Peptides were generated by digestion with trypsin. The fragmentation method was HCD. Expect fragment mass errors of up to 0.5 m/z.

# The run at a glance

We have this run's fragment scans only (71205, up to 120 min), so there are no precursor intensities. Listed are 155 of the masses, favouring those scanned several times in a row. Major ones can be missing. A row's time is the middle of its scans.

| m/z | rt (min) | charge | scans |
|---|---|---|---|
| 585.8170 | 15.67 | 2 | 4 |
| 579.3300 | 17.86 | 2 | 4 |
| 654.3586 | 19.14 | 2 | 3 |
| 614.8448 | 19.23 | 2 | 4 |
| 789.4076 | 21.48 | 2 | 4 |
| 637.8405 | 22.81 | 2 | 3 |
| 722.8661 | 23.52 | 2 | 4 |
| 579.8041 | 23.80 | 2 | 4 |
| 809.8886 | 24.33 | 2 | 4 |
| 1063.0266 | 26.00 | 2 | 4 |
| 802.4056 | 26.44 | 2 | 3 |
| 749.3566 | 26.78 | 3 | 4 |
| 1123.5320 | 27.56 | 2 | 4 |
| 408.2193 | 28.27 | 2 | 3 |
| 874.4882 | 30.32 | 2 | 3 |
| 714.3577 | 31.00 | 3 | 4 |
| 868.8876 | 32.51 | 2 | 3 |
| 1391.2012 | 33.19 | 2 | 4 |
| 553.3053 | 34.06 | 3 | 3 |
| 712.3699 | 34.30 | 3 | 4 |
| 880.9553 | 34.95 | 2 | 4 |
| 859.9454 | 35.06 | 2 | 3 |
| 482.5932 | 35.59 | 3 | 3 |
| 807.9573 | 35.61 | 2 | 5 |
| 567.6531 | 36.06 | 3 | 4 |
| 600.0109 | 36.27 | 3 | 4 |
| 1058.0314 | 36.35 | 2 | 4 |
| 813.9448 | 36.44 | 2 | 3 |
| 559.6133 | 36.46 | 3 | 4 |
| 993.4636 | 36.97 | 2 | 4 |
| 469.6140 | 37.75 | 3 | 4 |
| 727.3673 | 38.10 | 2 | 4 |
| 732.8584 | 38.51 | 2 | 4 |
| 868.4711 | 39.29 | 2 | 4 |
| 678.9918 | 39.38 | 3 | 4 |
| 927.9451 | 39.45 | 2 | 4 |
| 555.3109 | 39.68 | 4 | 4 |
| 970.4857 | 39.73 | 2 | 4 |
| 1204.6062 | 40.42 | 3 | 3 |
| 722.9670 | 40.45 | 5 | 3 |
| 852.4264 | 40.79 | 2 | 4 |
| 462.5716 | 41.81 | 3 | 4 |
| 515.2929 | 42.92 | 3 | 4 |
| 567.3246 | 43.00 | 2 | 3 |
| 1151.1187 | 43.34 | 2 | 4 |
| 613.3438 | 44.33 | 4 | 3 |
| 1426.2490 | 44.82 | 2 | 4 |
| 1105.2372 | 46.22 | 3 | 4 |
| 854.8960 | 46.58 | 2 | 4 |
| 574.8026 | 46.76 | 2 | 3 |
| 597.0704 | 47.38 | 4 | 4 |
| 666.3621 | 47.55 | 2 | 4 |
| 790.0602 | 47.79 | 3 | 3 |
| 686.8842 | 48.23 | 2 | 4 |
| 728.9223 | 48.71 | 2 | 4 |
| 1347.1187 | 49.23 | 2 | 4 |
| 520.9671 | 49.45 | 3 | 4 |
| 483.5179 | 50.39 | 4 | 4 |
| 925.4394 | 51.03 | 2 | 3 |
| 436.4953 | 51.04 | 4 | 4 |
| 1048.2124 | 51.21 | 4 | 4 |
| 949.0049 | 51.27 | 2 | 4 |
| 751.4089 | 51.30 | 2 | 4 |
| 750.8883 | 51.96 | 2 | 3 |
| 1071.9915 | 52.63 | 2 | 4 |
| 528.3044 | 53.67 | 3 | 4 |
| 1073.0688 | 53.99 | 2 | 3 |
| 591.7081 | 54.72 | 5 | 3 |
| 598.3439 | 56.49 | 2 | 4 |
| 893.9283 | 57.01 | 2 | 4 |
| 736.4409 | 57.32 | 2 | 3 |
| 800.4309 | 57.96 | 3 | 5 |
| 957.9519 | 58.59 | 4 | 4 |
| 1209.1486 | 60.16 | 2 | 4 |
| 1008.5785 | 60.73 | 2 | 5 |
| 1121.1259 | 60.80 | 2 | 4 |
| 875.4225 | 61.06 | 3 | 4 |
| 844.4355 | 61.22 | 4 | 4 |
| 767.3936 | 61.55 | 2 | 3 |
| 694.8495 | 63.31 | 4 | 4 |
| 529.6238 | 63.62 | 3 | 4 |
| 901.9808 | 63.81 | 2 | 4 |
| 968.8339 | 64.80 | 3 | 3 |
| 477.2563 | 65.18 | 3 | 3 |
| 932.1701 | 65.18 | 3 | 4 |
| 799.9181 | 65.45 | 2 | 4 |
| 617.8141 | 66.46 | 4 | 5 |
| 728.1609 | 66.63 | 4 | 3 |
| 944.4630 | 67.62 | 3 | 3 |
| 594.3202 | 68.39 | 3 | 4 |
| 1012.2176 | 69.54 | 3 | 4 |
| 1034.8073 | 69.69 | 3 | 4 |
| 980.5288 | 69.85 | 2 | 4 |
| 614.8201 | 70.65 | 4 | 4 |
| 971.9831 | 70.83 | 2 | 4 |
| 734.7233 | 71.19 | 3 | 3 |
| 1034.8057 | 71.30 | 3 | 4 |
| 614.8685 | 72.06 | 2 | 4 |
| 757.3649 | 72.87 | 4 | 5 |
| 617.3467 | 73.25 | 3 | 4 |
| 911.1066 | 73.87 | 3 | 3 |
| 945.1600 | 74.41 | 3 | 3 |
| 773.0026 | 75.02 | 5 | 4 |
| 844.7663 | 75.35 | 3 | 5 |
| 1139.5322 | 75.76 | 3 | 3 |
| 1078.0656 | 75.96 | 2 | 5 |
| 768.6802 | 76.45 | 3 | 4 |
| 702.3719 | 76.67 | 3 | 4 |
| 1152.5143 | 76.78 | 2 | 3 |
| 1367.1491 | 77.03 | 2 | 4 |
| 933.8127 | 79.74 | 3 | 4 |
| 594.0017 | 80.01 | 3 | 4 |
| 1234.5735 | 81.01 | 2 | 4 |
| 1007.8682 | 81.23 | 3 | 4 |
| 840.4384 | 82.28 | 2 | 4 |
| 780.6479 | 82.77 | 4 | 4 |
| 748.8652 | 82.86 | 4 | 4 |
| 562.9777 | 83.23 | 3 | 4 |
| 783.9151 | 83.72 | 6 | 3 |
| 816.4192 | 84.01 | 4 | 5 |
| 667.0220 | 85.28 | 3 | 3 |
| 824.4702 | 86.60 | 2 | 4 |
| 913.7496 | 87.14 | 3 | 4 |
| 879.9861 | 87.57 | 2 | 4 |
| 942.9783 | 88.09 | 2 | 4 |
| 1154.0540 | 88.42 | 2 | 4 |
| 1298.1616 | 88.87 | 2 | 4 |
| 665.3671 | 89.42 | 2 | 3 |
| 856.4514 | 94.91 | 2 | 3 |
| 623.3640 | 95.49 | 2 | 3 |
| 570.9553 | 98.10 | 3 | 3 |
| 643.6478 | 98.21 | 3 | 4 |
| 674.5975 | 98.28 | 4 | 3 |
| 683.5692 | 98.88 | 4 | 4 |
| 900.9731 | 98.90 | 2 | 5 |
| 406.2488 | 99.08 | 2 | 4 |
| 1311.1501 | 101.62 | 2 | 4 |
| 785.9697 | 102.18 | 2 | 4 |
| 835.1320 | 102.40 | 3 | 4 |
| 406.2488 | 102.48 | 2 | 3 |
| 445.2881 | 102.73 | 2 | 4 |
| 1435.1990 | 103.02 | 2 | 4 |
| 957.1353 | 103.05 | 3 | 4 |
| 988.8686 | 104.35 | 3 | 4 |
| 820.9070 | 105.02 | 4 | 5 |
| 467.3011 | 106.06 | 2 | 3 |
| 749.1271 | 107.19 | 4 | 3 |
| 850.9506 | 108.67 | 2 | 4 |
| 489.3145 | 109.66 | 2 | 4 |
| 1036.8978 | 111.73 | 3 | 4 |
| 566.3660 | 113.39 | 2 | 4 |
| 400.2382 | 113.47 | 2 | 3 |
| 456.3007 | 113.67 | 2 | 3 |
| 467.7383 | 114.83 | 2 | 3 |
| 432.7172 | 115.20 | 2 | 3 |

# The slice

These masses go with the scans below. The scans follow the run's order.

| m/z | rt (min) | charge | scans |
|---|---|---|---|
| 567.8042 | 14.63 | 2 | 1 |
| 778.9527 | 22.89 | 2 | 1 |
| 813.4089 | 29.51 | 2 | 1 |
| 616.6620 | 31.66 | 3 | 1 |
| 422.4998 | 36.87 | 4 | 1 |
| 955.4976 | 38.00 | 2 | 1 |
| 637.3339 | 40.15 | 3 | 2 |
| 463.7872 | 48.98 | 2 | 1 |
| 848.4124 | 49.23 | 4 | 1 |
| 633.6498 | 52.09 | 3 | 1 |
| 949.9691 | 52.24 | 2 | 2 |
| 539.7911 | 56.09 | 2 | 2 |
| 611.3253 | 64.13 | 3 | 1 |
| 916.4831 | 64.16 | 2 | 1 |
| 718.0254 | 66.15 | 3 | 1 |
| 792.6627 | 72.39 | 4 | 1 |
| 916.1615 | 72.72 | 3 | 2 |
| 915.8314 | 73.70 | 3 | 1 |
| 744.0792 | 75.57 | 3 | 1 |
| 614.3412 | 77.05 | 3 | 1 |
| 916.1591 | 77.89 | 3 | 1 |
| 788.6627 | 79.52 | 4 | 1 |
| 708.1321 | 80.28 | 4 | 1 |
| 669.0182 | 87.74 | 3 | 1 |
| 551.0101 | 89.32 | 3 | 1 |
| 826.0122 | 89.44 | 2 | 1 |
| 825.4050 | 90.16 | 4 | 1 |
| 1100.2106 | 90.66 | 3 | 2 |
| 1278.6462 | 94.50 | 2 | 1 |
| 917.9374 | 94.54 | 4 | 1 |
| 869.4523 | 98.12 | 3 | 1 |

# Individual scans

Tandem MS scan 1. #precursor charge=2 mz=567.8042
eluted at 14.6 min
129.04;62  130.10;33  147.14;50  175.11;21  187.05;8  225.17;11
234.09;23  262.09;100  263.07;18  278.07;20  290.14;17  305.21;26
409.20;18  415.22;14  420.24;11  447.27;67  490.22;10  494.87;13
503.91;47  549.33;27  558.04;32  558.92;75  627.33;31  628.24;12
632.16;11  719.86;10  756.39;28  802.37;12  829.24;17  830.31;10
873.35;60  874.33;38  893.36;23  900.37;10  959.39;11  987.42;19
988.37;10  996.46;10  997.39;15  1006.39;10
Marked peaks:
262.09 → y2
558.92 → p-H2O²⁺
447.27 → y7²⁺
873.35 → b7
503.91 → y8²⁺
874.33 → b7+i
627.33 → y5
756.39 → y6
305.21 → y5-H2O²⁺
893.36 → y7
175.11 → y1
494.87 → y8-H2O²⁺
225.17 → b2-NH3
490.22 → y4
1006.39 → y8
Candidate: KLHEHIDSR (prob. 99%)

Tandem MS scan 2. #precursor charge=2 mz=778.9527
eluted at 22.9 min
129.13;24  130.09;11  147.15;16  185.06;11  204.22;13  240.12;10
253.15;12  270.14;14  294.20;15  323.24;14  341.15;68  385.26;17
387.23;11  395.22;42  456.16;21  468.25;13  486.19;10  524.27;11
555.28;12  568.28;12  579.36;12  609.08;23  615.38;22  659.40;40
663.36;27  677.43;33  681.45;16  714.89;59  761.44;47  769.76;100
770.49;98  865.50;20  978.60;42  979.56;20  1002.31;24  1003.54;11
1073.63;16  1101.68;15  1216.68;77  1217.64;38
Marked peaks:
769.76 → p-H2O²⁺
1216.68 → b11
341.15 → y3
1217.64 → b11+i
677.43 → b12²⁺
663.36 → b6-H2O
129.13 → y1-H2O
609.08 → b11²⁺
456.16 → y4
865.50 → b8
681.45 → b6
1073.63 → a10
147.15 → y1
1101.68 → b10
270.14 → b2
323.24 → y3-H2O
204.22 → y2
568.28 → b5
555.28 → y5
253.15 → b2-NH3
486.19 → y9-H2O²⁺
Candidate: LRNIAIIAHVDHGK (prob. 99%)

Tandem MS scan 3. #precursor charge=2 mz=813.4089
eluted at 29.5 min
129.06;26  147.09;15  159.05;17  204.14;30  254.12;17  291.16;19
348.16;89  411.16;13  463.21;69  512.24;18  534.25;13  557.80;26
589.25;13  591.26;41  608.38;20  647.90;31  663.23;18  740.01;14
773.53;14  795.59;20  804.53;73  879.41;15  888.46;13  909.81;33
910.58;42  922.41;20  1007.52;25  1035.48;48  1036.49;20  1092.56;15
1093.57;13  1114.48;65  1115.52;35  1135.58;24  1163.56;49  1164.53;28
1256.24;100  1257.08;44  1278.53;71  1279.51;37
Marked peaks:
348.16 → y4
804.53 → p-H2O²⁺
1278.53 → b13
463.21 → y5
1163.56 → b12
1035.48 → b10
591.26 → y7
1279.51 → b13+i
204.14 → y2
1164.53 → b12+i
129.06 → y1-H2O
1007.52 → a10
1135.58 → a12
922.41 → b9
1036.49 → b10+i
291.16 → y3
147.09 → y1
1092.56 → b11
740.01 → y16²⁺
589.25 → b6
534.25 → y6
1093.57 → b11+i
Candidate: FGGGNRYGLIGAN[Deamidated]GSGK (prob. 99%)

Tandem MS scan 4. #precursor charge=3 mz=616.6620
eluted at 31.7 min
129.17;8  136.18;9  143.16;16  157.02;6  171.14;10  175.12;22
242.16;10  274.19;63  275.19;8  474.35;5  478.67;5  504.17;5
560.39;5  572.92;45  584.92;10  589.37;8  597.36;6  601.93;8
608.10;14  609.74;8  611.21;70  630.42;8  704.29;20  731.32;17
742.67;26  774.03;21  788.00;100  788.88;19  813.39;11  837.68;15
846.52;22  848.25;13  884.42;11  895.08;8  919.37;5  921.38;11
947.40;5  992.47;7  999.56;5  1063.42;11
Marked peaks:
788.00 → b15²⁺
274.19 → y2
572.92 → y11²⁺
175.12 → y1
846.52 → y16²⁺
704.29 → b6
837.68 → b16²⁺ or y16-H2O²⁺
848.25 → b8
813.39 → y7-NH3
884.42 → y8-NH3
129.17 → a1
589.37 → b5
630.42 → y12²⁺
157.02 → y1-H2O
504.17 → y4
947.40 → b9
474.35 → b9²⁺
Candidate: RFGVEDGSVAGLRTEVR (prob. 99%)

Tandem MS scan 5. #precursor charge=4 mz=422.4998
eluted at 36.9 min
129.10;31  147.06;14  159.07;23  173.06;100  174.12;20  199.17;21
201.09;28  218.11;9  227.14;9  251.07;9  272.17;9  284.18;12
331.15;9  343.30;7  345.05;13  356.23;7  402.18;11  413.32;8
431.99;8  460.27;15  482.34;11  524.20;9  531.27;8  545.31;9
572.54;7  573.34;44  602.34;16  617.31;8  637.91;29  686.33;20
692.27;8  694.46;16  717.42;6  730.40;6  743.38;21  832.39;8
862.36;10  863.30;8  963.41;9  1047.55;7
Marked peaks:
573.34 → y10²⁺
129.10 → y1-H2O
637.91 → y12²⁺
159.07 → a2
694.46 → y13²⁺
602.34 → y11²⁺
147.06 → y1
402.18 → y3 or y11³⁺
272.17 → a3
524.20 → y9²⁺ or y15-H2O³⁺
832.39 → y7
413.32 → b4
1047.55 → y9
717.42 → y6
Candidate: VSLIAGVSKDVTDRVK (prob. 99%)

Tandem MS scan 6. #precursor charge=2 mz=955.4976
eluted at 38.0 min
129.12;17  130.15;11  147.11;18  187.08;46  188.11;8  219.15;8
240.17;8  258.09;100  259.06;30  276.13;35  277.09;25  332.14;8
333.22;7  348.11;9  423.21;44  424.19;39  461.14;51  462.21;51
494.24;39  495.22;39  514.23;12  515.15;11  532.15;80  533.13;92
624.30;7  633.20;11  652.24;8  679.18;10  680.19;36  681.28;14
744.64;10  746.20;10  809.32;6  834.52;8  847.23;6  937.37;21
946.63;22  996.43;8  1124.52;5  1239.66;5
Marked peaks:
946.63 → p-H2O²⁺
147.11 → y1
129.12 → y1-H2O
633.20 → y6
746.20 → y7
996.43 → y9
834.52 → y15²⁺
332.14 → y3
847.23 → b15²⁺
1124.52 → y10
1239.66 → y11
Candidate: EIVSELDKHIIGQ[Deamidated]DNAK (prob. 50%) / EIVSELDKHIIGQDN[Deamidated]AK (prob. 20%)

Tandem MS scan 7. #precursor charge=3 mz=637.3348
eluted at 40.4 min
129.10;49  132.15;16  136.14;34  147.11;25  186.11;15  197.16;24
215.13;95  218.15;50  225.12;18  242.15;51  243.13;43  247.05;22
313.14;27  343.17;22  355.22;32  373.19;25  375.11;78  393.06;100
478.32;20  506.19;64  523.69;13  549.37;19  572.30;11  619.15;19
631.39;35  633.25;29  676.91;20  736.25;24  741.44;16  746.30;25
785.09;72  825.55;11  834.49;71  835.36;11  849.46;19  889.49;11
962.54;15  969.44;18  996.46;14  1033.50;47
Marked peaks:
215.13 → a2
785.09 → y14²⁺
834.49 → y15²⁺
218.15 → y2
129.10 → y1-H2O
1033.50 → b9-H2O
631.39 → p-H2O³⁺
633.25 → y6
746.30 → y7
147.11 → y1
676.91 → y12²⁺
225.12 → b2-H2O
741.44 → y13²⁺
996.46 → y9
523.69 → y14³⁺
825.55 → y15-H2O²⁺
Candidate: EIVSELDKHIIGQDN[Deamidated]AK (prob. 85%) / EIVSELDKHIIGQ[Deamidated]DNAK (prob. 10%)

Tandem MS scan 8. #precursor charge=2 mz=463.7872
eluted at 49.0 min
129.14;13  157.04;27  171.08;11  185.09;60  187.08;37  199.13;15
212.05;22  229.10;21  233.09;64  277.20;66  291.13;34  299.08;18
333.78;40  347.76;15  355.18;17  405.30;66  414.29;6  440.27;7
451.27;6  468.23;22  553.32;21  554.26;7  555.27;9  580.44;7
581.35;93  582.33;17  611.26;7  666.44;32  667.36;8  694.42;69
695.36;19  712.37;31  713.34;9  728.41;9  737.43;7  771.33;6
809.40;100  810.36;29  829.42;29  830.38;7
Marked peaks:
809.40 → b7
581.35 → b5
694.42 → b6
405.30 → b7²⁺
233.09 → y2
291.13 → b5²⁺
810.36 → b7+i
829.42 → y7
468.23 → b4
553.32 → a5
695.36 → b6+i
355.18 → b3
582.33 → b5+i
199.13 → b2
347.76 → b6²⁺
171.08 → a2
728.41 → y6
830.38 → y7+i
440.27 → a4
451.27 → b4-NH3
Candidate: PTRLLLDV (prob. 99%)

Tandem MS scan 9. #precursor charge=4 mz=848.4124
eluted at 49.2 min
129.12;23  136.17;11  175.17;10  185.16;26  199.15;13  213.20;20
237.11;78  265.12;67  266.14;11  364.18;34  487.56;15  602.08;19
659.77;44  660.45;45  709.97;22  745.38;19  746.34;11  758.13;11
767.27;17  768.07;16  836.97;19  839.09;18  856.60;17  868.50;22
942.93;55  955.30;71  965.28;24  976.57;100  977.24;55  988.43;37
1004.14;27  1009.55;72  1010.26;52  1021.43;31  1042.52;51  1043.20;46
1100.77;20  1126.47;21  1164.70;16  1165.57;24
Marked peaks:
976.57 → y28³⁺
237.11 → a2
1009.55 → y29³⁺ or b10-NH3
265.12 → b2
942.93 → y27³⁺
1042.52 → y30³⁺
660.45 → y6
364.18 → b3
1004.14 → y19²⁺
868.50 → y16²⁺
709.97 → y13²⁺
836.97 → y24³⁺
602.08 → y11²⁺
856.60 → y8-NH3
136.17 → imm Y
175.17 → y1
Candidate: TYVVTGNM[Oxidation]GSNDKVGDFVATDLDTGRPSTTVR isolated at M+1 (prob. 35%)

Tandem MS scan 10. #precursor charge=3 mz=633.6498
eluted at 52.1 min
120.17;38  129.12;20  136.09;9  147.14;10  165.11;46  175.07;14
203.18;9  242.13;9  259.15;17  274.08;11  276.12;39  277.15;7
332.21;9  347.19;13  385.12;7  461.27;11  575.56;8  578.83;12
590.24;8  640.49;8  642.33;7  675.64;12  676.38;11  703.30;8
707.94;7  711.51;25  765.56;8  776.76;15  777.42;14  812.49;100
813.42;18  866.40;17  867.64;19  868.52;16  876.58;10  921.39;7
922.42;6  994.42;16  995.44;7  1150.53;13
Marked peaks:
812.49 → y15²⁺
276.12 → b2
120.17 → imm F
711.51 → y13²⁺
129.12 → y1-H2O
866.40 → y7
259.15 → b2-NH3
994.42 → y8
776.76 → y14²⁺
1150.53 → y10
347.19 → b3
461.27 → y4
147.14 → y1
876.58 → y16²⁺
332.21 → y3
136.09 → imm Y
703.30 → y6
640.49 → y11²⁺
590.24 → y5
995.44 → y8+i
Candidate: FQAMAAEGVKYLEENAK (prob. 99%)

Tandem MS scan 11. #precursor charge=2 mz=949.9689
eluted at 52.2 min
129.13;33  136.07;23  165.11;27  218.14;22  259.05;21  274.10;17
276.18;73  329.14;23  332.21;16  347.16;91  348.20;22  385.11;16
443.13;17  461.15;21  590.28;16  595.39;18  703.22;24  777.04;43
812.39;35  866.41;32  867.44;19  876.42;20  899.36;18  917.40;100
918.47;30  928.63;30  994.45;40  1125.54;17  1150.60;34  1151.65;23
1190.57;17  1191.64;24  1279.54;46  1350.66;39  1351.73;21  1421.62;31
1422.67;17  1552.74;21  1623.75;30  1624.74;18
The same neutral mass as scan 10, in a different charge state and at about the same time. Recurring here: scan 10's y5, y6, y7, y8, y10, y14²⁺, y15²⁺ and y16²⁺.
Marked peaks:
347.16 → b3
276.18 → b2
1279.54 → y11
777.04 → y14²⁺
994.45 → y8
1350.66 → y12
812.39 → y15²⁺
1150.60 → y10
129.13 → y1-H2O
866.41 → y7
1421.62 → y13
1623.75 → y15
703.22 → y6
136.07 → imm Y
329.14 → b3-H2O
1151.65 → y10+i
218.14 → y2
461.15 → y4 or b4-NH3
259.05 → b2-NH3
1351.73 → y12+i
1552.74 → y14
876.42 → y16²⁺
867.44 → y7+i
1624.74 → y15+i
443.13 → y4-H2O
1422.67 → y13+i
590.28 → y5
332.21 → y3
Candidate: FQAMAAEGVKYLEENAK (prob. 99%)

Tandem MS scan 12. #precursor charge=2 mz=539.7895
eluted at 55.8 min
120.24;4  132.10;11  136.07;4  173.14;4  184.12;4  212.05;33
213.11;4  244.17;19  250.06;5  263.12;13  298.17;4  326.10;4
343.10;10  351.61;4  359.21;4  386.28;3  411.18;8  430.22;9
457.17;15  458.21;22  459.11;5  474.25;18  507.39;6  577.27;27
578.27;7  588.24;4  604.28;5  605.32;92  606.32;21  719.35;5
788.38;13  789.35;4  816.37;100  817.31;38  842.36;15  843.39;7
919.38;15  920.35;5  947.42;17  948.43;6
Marked peaks:
816.37 → b7
605.32 → b5
817.31 → b7+i
577.27 → a5
458.21 → b4
606.32 → b5+i
244.17 → b2
474.25 → y4
947.42 → b8
919.38 → a8
457.17 → y4-NH3
788.38 → a7
263.12 → y2
132.10 → y1
430.22 → a4
948.43 → b8+i
604.28 → y5-NH3
459.11 → b4+i
588.24 → b5-NH3
359.21 → y3-H2O
Candidate: RSTIFPNMI (prob. 99%)

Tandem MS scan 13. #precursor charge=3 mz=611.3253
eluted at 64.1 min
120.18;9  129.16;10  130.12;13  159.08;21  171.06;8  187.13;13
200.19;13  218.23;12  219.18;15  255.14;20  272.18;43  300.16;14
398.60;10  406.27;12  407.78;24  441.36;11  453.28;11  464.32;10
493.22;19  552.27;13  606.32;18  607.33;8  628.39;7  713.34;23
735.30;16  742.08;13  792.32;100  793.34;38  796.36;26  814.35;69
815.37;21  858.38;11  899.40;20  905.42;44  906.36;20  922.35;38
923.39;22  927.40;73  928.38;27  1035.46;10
Marked peaks:
792.32 → y8
927.40 → b9
814.35 → b8
905.42 → y9
793.34 → y8+i
928.38 → b9+i
796.36 → b8-H2O
407.78 → b8²⁺
713.34 → b7
159.08 → a2
815.37 → b8+i
906.36 → y9+i
493.22 → y5
606.32 → y6
735.30 → y7
300.16 → b6²⁺
200.19 → y2-H2O
187.13 → b2
130.12 → y1-NH3
218.23 → y2
406.27 → y4
453.28 → y9²⁺
464.32 → b9²⁺
607.33 → y6+i
Candidate: VSRPSADTIIGELSGMAK (prob. 99%)

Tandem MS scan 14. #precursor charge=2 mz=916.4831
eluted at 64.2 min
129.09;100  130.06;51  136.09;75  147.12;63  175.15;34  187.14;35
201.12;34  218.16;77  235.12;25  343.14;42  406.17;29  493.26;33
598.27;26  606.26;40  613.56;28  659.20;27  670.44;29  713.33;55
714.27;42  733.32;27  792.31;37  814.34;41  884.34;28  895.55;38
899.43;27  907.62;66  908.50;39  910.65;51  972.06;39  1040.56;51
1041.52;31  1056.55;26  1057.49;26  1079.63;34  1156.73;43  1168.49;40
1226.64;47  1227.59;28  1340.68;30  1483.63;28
Same neutral mass as scan 13, in a different charge state and at about the same time. Recurring here: scan 13's b2, b7, b8, y2, y4, y5, y6 and y8.
Marked peaks:
129.09 → y1-H2O
218.16 → y2
907.62 → p-H2O²⁺
147.12 → y1
713.33 → b7
1040.56 → b10
1226.64 → b12
343.14 → b3
814.34 → b8
606.26 → y6
792.31 → y8
187.14 → b2
201.12 → y2-NH3
493.26 → y5
1041.52 → b10+i
406.17 → y4
670.44 → b13²⁺
1483.63 → b15
1227.59 → b12+i
899.43 → a9
733.32 → b15-H2O²⁺
598.27 → b6
Candidate: VSRPSADTIIGELSGMAK (prob. 99%)

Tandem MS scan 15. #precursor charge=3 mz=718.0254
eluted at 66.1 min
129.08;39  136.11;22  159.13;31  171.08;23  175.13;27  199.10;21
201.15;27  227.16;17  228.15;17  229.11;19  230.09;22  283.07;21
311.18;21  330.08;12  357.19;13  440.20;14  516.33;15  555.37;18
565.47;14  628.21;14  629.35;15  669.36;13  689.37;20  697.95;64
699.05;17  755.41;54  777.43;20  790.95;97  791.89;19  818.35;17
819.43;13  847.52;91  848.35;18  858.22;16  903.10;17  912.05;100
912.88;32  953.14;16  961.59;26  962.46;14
Marked peaks:
912.05 → y17²⁺
790.95 → y15²⁺
847.52 → y16²⁺
697.95 → y13²⁺
755.41 → y14²⁺
129.08 → b2
175.13 → y1
961.59 → y18²⁺
230.09 → b3
136.11 → imm Y
555.37 → y10²⁺
903.10 → y17-H2O²⁺
440.20 → b5-H2O
565.47 → y16³⁺
669.36 → y12²⁺
Candidate: GATVELADGVEGYLRASEASR isolated at M+1 (prob. 90%)

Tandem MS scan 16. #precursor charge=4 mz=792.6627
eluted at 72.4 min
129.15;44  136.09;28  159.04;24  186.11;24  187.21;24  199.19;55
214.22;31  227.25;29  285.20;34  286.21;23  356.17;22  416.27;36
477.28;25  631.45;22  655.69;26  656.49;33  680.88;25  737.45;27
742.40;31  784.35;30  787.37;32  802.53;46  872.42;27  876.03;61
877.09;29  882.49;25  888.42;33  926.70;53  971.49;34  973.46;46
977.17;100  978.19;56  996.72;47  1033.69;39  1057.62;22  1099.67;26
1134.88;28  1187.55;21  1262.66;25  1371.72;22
Marked peaks:
977.17 → y16²⁺
876.03 → y14²⁺
199.19 → a2
926.70 → y15²⁺
802.53 → y13²⁺
129.15 → y1-H2O
1033.69 → y17²⁺
416.27 → y3
971.49 → b9
285.20 → y2-H2O
888.42 → y7
214.22 → b4²⁺
227.25 → b2
1134.88 → y19²⁺
872.42 → a8
477.28 → b9-H2O²⁺
680.88 → y11²⁺
882.49 → b8-H2O
631.45 → y10²⁺
356.17 → b3
1187.55 → a11
Candidate: LLEAK[Carbamyl]NSTAMLTTFNEVNMKPIM[Oxidation]DLRK (prob. 40%) / LLEAK[Carbamyl]NSTAMLTTFNEVNM[Oxidation]KPIMDLRK (prob. 40%)

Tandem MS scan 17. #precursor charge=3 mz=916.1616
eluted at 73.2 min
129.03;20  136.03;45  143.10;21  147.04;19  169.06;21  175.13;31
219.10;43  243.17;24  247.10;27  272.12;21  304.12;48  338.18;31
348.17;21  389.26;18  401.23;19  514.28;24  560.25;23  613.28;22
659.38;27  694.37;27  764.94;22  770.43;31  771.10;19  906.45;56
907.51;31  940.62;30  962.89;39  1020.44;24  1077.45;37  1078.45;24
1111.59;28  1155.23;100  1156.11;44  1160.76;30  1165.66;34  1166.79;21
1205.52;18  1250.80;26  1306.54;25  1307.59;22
Marked peaks:
906.45 → y8
304.12 → b3
219.10 → a2
1077.45 → y10
1165.66 → y22²⁺
175.13 → y1
907.51 → y8+i
694.37 → y6
247.10 → b2
659.38 → b6
1250.80 → y24²⁺
1306.54 → y12
514.28 → b5-NH3
1020.44 → y9
1078.45 → y10+i
1307.59 → y12+i
401.23 → y3
389.26 → a4
1205.52 → y11
Candidate: FVGINQAGQ[Deamidated]VALLQTQGNPDGHVILR (prob. 30%) / FVGINQAGQVALLQ[Deamidated]TQGNPDGHVILR (prob. 25%) / FVGIN[Deamidated]QAGQVALLQTQGNPDGHVILR (prob. 10%) / FVGINQAGQVALLQTQ[Deamidated]GNPDGHVILR (prob. 5%)

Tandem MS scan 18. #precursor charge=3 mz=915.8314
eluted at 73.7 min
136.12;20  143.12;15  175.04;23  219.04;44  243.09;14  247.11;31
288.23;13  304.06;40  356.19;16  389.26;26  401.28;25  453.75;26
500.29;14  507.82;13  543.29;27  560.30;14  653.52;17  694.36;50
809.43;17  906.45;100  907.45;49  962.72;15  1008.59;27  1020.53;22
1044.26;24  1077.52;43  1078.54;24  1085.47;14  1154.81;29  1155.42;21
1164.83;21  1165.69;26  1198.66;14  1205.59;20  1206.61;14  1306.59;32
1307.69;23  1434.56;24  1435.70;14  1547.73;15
Marked peaks:
906.45 → y8
694.36 → y6
907.45 → y8+i
219.04 → a2
1077.52 → y10
304.06 → b3
1306.59 → y12
247.11 → b2
1008.59 → y19²⁺
543.29 → b11²⁺
453.75 → y8²⁺
389.26 → a4
401.28 → y3
1044.26 → y20²⁺
1078.54 → y10+i
1434.56 → y13
1307.69 → y12+i
175.04 → y1
1020.53 → y9
1164.83 → y22²⁺ or b23-NH3²⁺
1205.59 → y11
809.43 → y7
1547.73 → y14
1206.61 → y11+i
500.29 → y4
1198.66 → b12
1435.70 → y13+i
1085.47 → b11
507.82 → b10²⁺
288.23 → y2
Candidate: FVGINQAGQVALLQTQGNPDGHVILR (prob. 99%)

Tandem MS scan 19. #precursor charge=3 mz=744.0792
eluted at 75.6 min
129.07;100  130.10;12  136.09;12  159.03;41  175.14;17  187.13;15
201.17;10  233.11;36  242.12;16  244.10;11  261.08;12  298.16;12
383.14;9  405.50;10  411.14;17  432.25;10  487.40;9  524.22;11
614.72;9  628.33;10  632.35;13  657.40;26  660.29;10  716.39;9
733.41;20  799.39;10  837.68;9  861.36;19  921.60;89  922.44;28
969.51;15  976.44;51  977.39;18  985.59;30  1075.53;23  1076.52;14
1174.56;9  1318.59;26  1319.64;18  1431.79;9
Marked peaks:
921.60 → y16²⁺
976.44 → y8
159.03 → imm W
233.11 → a2
985.59 → y17²⁺
657.40 → y17³⁺
1318.59 → y11
1075.53 → y9
733.41 → y6
861.36 → y7
977.39 → y8+i
1319.64 → y11+i
175.14 → y1
969.51 → b9
1076.52 → y9+i
632.35 → y5
261.08 → b2
244.10 → b4²⁺ or b2-NH3
799.39 → b7
660.29 → y11²⁺
628.33 → b11²⁺
432.25 → y3
837.68 → y14²⁺
716.39 → y12²⁺
614.72 → y16³⁺
1431.79 → y12
Candidate: FIKPAELLGWVDQTSLKER (prob. 99%)

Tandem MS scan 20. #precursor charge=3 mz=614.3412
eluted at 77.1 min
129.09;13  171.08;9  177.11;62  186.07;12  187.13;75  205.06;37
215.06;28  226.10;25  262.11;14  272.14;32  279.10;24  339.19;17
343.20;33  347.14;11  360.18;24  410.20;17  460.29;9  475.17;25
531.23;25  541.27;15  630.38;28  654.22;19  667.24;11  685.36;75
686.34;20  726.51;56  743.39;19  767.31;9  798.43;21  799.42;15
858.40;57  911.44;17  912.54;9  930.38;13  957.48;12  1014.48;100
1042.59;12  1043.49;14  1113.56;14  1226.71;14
Marked peaks:
685.36 → y6
187.13 → b2-H2O
177.11 → a2
726.51 → y13²⁺
205.06 → b2
343.20 → y6²⁺ or y3-NH3
475.17 → y4
360.18 → y3
798.43 → y7
686.34 → y6+i
911.44 → y8
1043.49 → b10
1113.56 → y10
1226.71 → y11
262.11 → b3
129.09 → y1-H2O
930.38 → b9
1042.59 → y9
912.54 → y8+i
Candidate: GFGQPQLAMILPLDGRK (prob. 99%)

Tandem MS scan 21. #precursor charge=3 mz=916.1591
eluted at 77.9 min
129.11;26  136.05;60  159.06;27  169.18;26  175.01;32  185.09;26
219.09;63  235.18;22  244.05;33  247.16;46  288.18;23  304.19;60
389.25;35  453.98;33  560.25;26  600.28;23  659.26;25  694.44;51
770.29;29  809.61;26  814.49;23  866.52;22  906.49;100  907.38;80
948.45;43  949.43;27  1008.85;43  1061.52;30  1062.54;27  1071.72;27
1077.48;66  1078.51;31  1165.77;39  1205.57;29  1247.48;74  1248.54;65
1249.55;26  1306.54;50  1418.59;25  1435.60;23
Marked peaks:
906.49 → y8
1077.48 → y10
219.09 → a2
304.19 → b3
694.44 → y6
1306.54 → y12
247.16 → b2
1008.85 → y19²⁺
1165.77 → y22²⁺
453.98 → y8²⁺
175.01 → y1
1078.51 → y10+i
770.29 → b8-NH3
1205.57 → y11
809.61 → y7
659.26 → b6
288.18 → y2
600.28 → b12²⁺
866.52 → y16²⁺
Candidate: FVGINQAGQ[Deamidated]VALLQTQGNPDGHVILR (prob. 15%) / FVGINQAGQVALLQ[Deamidated]TQGNPDGHVILR (prob. 10%) / FVGIN[Deamidated]QAGQVALLQTQGNPDGHVILR (prob. 10%)

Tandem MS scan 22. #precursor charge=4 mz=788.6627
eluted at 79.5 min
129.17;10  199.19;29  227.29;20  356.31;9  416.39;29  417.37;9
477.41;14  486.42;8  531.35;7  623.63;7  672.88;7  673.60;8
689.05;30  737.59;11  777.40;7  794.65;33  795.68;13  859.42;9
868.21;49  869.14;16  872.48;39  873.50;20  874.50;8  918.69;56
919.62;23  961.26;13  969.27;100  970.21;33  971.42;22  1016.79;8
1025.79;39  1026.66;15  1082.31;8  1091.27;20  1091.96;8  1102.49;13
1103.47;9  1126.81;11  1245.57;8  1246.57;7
Marked peaks:
969.27 → y16²⁺
918.69 → y15²⁺
868.21 → y14²⁺
1025.79 → y17²⁺
872.48 → y7
794.65 → y13²⁺
416.39 → y3
199.19 → a2
227.29 → b2
1091.27 → y18²⁺
873.50 → y7+i
1102.49 → b10
1126.81 → y19²⁺
737.59 → y12²⁺
129.17 → y1-H2O
356.31 → b3
859.42 → y14-NH3²⁺ or y14-H2O²⁺
1103.47 → b10+i
417.37 → y3+i
1082.31 → y18-H2O²⁺
1016.79 → y17-H2O²⁺
486.42 → b9²⁺
623.63 → y10²⁺
672.88 → y11²⁺
531.35 → y4
Candidate: LLEAK[Carbamyl]NSTAMLTTFNEVNMKPIMDLRK (prob. 80%)

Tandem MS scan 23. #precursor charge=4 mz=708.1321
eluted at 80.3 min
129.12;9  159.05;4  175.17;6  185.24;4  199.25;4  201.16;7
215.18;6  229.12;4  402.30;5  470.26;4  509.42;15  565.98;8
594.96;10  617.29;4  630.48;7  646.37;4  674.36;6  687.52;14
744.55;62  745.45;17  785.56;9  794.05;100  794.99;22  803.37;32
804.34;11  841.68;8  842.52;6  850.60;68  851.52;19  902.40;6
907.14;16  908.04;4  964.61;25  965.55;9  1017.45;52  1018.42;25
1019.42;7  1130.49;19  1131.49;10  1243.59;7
Marked peaks:
794.05 → y14²⁺
850.60 → y15²⁺
744.55 → y13²⁺
1017.45 → b9
803.37 → b7
964.61 → y17²⁺
1018.42 → y8
1130.49 → b10
907.14 → y16²⁺
509.42 → b9²⁺
687.52 → y12²⁺
804.34 → b7+i
594.96 → y10²⁺
1019.42 → y8+i
630.48 → y11²⁺
1243.59 → b11
902.40 → b8
674.36 → b6
175.17 → y1
402.30 → b7²⁺
646.37 → y5
617.29 → b5
470.26 → b4
Candidate: IRAEFGEVDILVNNAGITRDNLLMR (prob. 99%)

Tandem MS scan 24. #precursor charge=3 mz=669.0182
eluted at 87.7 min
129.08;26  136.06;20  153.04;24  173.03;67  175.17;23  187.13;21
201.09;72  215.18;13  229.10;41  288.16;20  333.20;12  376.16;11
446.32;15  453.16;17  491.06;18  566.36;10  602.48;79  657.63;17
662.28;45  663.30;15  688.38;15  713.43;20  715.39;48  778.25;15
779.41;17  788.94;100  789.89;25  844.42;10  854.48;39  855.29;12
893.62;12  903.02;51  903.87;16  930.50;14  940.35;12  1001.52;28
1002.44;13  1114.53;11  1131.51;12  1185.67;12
Marked peaks:
788.94 → y14²⁺
602.48 → y16³⁺
201.09 → b2
173.03 → a2
903.02 → y16²⁺
715.39 → y13²⁺
854.48 → y15²⁺
1001.52 → y9
175.17 → y1
446.32 → y4
688.38 → y6
930.50 → y8
1002.44 → y9+i
333.20 → y3
1185.67 → y11
1114.53 → y10
Candidate: TVPMFN[Deamidated]EALAELNKIASR (prob. 98%)

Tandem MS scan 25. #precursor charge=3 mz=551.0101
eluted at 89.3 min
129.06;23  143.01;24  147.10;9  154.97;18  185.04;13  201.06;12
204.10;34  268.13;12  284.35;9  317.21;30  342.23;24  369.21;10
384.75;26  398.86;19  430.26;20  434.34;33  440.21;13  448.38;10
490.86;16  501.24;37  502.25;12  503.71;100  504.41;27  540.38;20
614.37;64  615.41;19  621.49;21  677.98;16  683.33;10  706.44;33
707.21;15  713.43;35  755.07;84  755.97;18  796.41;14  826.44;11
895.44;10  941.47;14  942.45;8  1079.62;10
Marked peaks:
503.71 → y15³⁺
755.07 → y15²⁺
614.37 → y6
501.24 → y5
713.43 → y7
204.10 → y2
706.44 → y14²⁺
317.21 → y3
143.01 → b2
129.06 → y1-H2O
621.49 → y12²⁺
430.26 → y4
615.41 → y6+i
677.98 → y13²⁺
941.47 → y9
502.25 → y5+i
826.44 → y8
147.10 → y1
942.45 → y9+i
Candidate: AAPGITAKDIVLAIIGK (prob. 99%)

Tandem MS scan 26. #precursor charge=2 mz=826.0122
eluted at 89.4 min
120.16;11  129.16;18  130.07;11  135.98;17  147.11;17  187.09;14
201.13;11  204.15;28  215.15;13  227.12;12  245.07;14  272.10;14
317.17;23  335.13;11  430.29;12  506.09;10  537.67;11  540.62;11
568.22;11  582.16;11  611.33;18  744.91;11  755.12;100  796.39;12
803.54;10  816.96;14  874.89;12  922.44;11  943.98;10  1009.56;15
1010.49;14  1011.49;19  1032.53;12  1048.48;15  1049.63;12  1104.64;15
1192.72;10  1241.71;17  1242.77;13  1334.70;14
Same neutral mass as scan 25, at another charge and at about the same time. The peaks in common include scan 25's y1, y2, y3, y4 and y15²⁺.
Marked peaks:
755.12 → y15²⁺
204.15 → y2
317.17 → y3
611.33 → b13²⁺
129.16 → y1-H2O
147.11 → y1
1241.71 → y12
1009.56 → a11
816.96 → p-H2O²⁺
1334.70 → b14
187.09 → y2-NH3
1242.77 → y12+i
430.29 → y4
582.16 → b7
Candidate: AAPGITAKDIVLAIIGK (prob. 90%)

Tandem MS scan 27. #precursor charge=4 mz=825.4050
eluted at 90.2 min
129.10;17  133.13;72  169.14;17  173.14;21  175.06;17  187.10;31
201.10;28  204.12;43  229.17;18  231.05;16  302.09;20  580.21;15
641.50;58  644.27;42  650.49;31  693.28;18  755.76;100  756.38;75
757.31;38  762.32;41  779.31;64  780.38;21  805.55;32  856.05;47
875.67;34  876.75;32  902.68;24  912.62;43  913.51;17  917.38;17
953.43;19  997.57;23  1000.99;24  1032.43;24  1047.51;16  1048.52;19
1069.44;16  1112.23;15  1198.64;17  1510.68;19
Marked peaks:
755.76 → y13²⁺
856.05 → y15²⁺
912.62 → y16²⁺
805.55 → y14²⁺
1032.43 → y9
997.57 → y18²⁺
173.14 → b2
953.43 → y17-NH3²⁺ or y17-H2O²⁺
1510.68 → y13
693.28 → b6
917.38 → y8
129.10 → y1-H2O
231.05 → y2-NH3
1047.51 → a10
580.21 → b5
Candidate: TAEDYLGEPVTEAVITVPAYFN[Deamidated]DAQRQATK (prob. 75%) / TAEDYLGEPVTEAVITVPAYFNDAQ[Deamidated]RQATK (prob. 5%) / TAEDYLGEPVTEAVITVPAYFNDAQRQ[Deamidated]ATK (prob. 5%)

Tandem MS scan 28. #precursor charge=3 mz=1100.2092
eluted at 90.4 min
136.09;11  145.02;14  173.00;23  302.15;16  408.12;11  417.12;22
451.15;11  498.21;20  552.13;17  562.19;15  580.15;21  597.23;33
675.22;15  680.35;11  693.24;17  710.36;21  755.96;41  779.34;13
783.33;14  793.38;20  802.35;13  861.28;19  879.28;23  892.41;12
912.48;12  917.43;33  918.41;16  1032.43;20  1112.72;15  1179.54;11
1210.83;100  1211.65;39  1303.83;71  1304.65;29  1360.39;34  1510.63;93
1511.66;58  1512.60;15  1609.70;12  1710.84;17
Marked peaks:
1210.83 → y22²⁺
1510.63 → y13
1303.83 → y24²⁺
1511.66 → y13+i
755.96 → y13²⁺
1360.39 → y25²⁺
917.43 → y8
879.28 → b8
173.00 → b2
417.12 → b4
580.15 → b5
1032.43 → y9
861.28 → b8-H2O
1710.84 → y15
693.24 → b6
552.13 → a5
918.41 → y8+i
1112.72 → y20²⁺
562.19 → b5-H2O
675.22 → b6-H2O
145.02 → a2
802.35 → y7
912.48 → y16²⁺
1609.70 → y14
1179.54 → y10
136.09 → imm Y
Candidate: TAEDYLGEPVTEAVITVPAYFN[Deamidated]DAQRQATK (prob. 90%)

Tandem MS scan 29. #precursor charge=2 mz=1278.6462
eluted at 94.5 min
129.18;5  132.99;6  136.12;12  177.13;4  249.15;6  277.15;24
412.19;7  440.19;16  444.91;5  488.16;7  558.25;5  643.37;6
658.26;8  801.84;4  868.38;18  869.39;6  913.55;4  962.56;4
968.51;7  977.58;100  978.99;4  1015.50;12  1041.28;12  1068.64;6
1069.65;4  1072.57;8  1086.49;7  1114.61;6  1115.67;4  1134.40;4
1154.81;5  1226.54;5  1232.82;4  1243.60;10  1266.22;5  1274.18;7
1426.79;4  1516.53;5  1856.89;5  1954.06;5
Marked peaks:
977.58 → y19²⁺
277.15 → b2
868.38 → y9
440.19 → b3
1015.50 → y10
136.12 → imm Y
1243.60 → y12
658.26 → y7
968.51 → y19-H2O²⁺
488.16 → y5
412.19 → a3
249.15 → a2
869.39 → y9+i
1114.61 → y11
1954.06 → y19
558.25 → y11²⁺
1856.89 → y18
1226.54 → y12-NH3
1115.67 → y11+i
1426.79 → y14-NH3
Candidate: LYYYPPDSNTVEVFPIGIGQAGR (prob. 90%)

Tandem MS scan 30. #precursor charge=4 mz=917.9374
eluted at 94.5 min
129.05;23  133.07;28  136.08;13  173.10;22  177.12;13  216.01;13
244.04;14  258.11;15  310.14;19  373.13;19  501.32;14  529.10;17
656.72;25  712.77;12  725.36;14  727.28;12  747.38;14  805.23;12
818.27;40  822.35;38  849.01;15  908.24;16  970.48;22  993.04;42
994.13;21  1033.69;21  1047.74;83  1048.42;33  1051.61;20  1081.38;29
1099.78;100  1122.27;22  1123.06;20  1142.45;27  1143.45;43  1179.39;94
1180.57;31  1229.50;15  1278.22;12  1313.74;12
Marked peaks:
1099.78 → y28³⁺
1179.39 → b21²⁺
1047.74 → y26³⁺
1081.38 → y18²⁺
656.72 → y11²⁺
129.05 → y1-H2O
173.10 → b2
373.13 → b4
310.14 → y2
529.10 → b6
244.04 → b3
725.36 → b19³⁺
216.01 → a3
136.08 → imm Y
727.28 → y6
1278.22 → b23²⁺
Candidate: N[Deamidated]GAEGVGLYRTEFLFMDRDALPTEEEQFAAYK (prob. 90%)

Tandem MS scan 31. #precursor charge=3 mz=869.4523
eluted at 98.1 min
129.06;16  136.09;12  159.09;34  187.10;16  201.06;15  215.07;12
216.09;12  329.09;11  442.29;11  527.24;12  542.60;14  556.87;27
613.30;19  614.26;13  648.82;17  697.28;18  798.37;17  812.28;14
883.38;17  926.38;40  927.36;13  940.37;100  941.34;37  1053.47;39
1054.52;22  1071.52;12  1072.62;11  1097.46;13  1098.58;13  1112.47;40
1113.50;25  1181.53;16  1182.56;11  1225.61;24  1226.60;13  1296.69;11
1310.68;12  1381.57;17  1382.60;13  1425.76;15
Marked peaks:
940.37 → y9
1112.47 → b10
926.38 → b9
1053.47 → y10
941.34 → y9+i
159.09 → imm W
556.87 → b10²⁺
1113.50 → b10+i
1225.61 → b11
1054.52 → y10+i
613.30 → b11²⁺
697.28 → y6
798.37 → b7
1381.57 → y13
883.38 → y8
648.82 → b12²⁺
187.10 → b3²⁺
1181.53 → y11
1425.76 → b13
812.28 → y7
1226.60 → b11+i
1382.60 → y13+i
927.36 → b9+i
1310.68 → y12
527.24 → y10²⁺
1296.69 → b12
329.09 → y3-H2O
442.29 → y8²⁺
1182.56 → y11+i
Candidate: TDRIQALAGWIAEQIGADVNHATR (prob. 99%)

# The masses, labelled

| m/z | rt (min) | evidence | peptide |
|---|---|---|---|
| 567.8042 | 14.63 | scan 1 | KLHEHIDSR |
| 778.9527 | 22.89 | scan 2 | LRNIAIIAHVDHGK |
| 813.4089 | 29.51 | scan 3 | FGGGNRYGLIGAN[Deamidated]GSGK |
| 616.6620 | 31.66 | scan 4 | RFGVEDGSVAGLRTEVR |
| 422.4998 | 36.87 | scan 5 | VSLIAGVSKDVTDRVK |
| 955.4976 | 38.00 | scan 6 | EIVSELDKHIIGQ[Deamidated]DNAK (uncertain) |
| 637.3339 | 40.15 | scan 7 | EIVSELDKHIIGQDN[Deamidated]AK (site uncertain) |
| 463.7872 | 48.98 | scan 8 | PTRLLLDV |
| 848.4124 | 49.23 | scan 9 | TYVVTGNM[Oxidation]GSNDKVGDFVATDLDTGRPSTTVR isolated at M+1 (only a guess) |
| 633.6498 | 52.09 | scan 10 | FQAMAAEGVKYLEENAK |
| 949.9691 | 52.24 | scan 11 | FQAMAAEGVKYLEENAK |
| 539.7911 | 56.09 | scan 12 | RSTIFPNMI |
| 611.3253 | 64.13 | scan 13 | VSRPSADTIIGELSGMAK |
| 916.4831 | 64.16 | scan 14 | VSRPSADTIIGELSGMAK |
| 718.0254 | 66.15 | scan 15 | GATVELADGVEGYLRASEASR isolated at M+1 |
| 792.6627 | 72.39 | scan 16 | LLEAK[Carbamyl]NSTAMLTTFNEVNMKPIM[Oxidation]DLRK (site uncertain) |
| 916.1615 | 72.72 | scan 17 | FVGINQAGQ[Deamidated]VALLQTQGNPDGHVILR (only a guess) |
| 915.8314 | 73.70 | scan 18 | FVGINQAGQVALLQTQGNPDGHVILR |
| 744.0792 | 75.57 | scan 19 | FIKPAELLGWVDQTSLKER |
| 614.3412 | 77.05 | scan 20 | GFGQPQLAMILPLDGRK |
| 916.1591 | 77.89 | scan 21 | FVGINQAGQ[Deamidated]VALLQTQGNPDGHVILR (only a guess) |
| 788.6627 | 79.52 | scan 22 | LLEAK[Carbamyl]NSTAMLTTFNEVNMKPIMDLRK (uncertain) |
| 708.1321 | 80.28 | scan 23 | IRAEFGEVDILVNNAGITRDNLLMR |
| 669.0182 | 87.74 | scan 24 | TVPMFN[Deamidated]EALAELNKIASR |
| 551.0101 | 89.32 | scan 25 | AAPGITAKDIVLAIIGK |
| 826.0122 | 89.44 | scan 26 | AAPGITAKDIVLAIIGK |
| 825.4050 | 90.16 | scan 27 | TAEDYLGEPVTEAVITVPAYFN[Deamidated]DAQRQATK (site uncertain) |
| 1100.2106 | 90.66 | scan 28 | TAEDYLGEPVTEAVITVPAYFN[Deamidated]DAQRQATK |
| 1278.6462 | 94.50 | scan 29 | LYYYPPDSNTVEVFPIGIGQAGR |
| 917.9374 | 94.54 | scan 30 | N[Deamidated]GAEGVGLYRTEFLFMDRDALPTEEEQFAAYK |
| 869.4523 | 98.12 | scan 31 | TDRIQALAGWIAEQIGADVNHATR |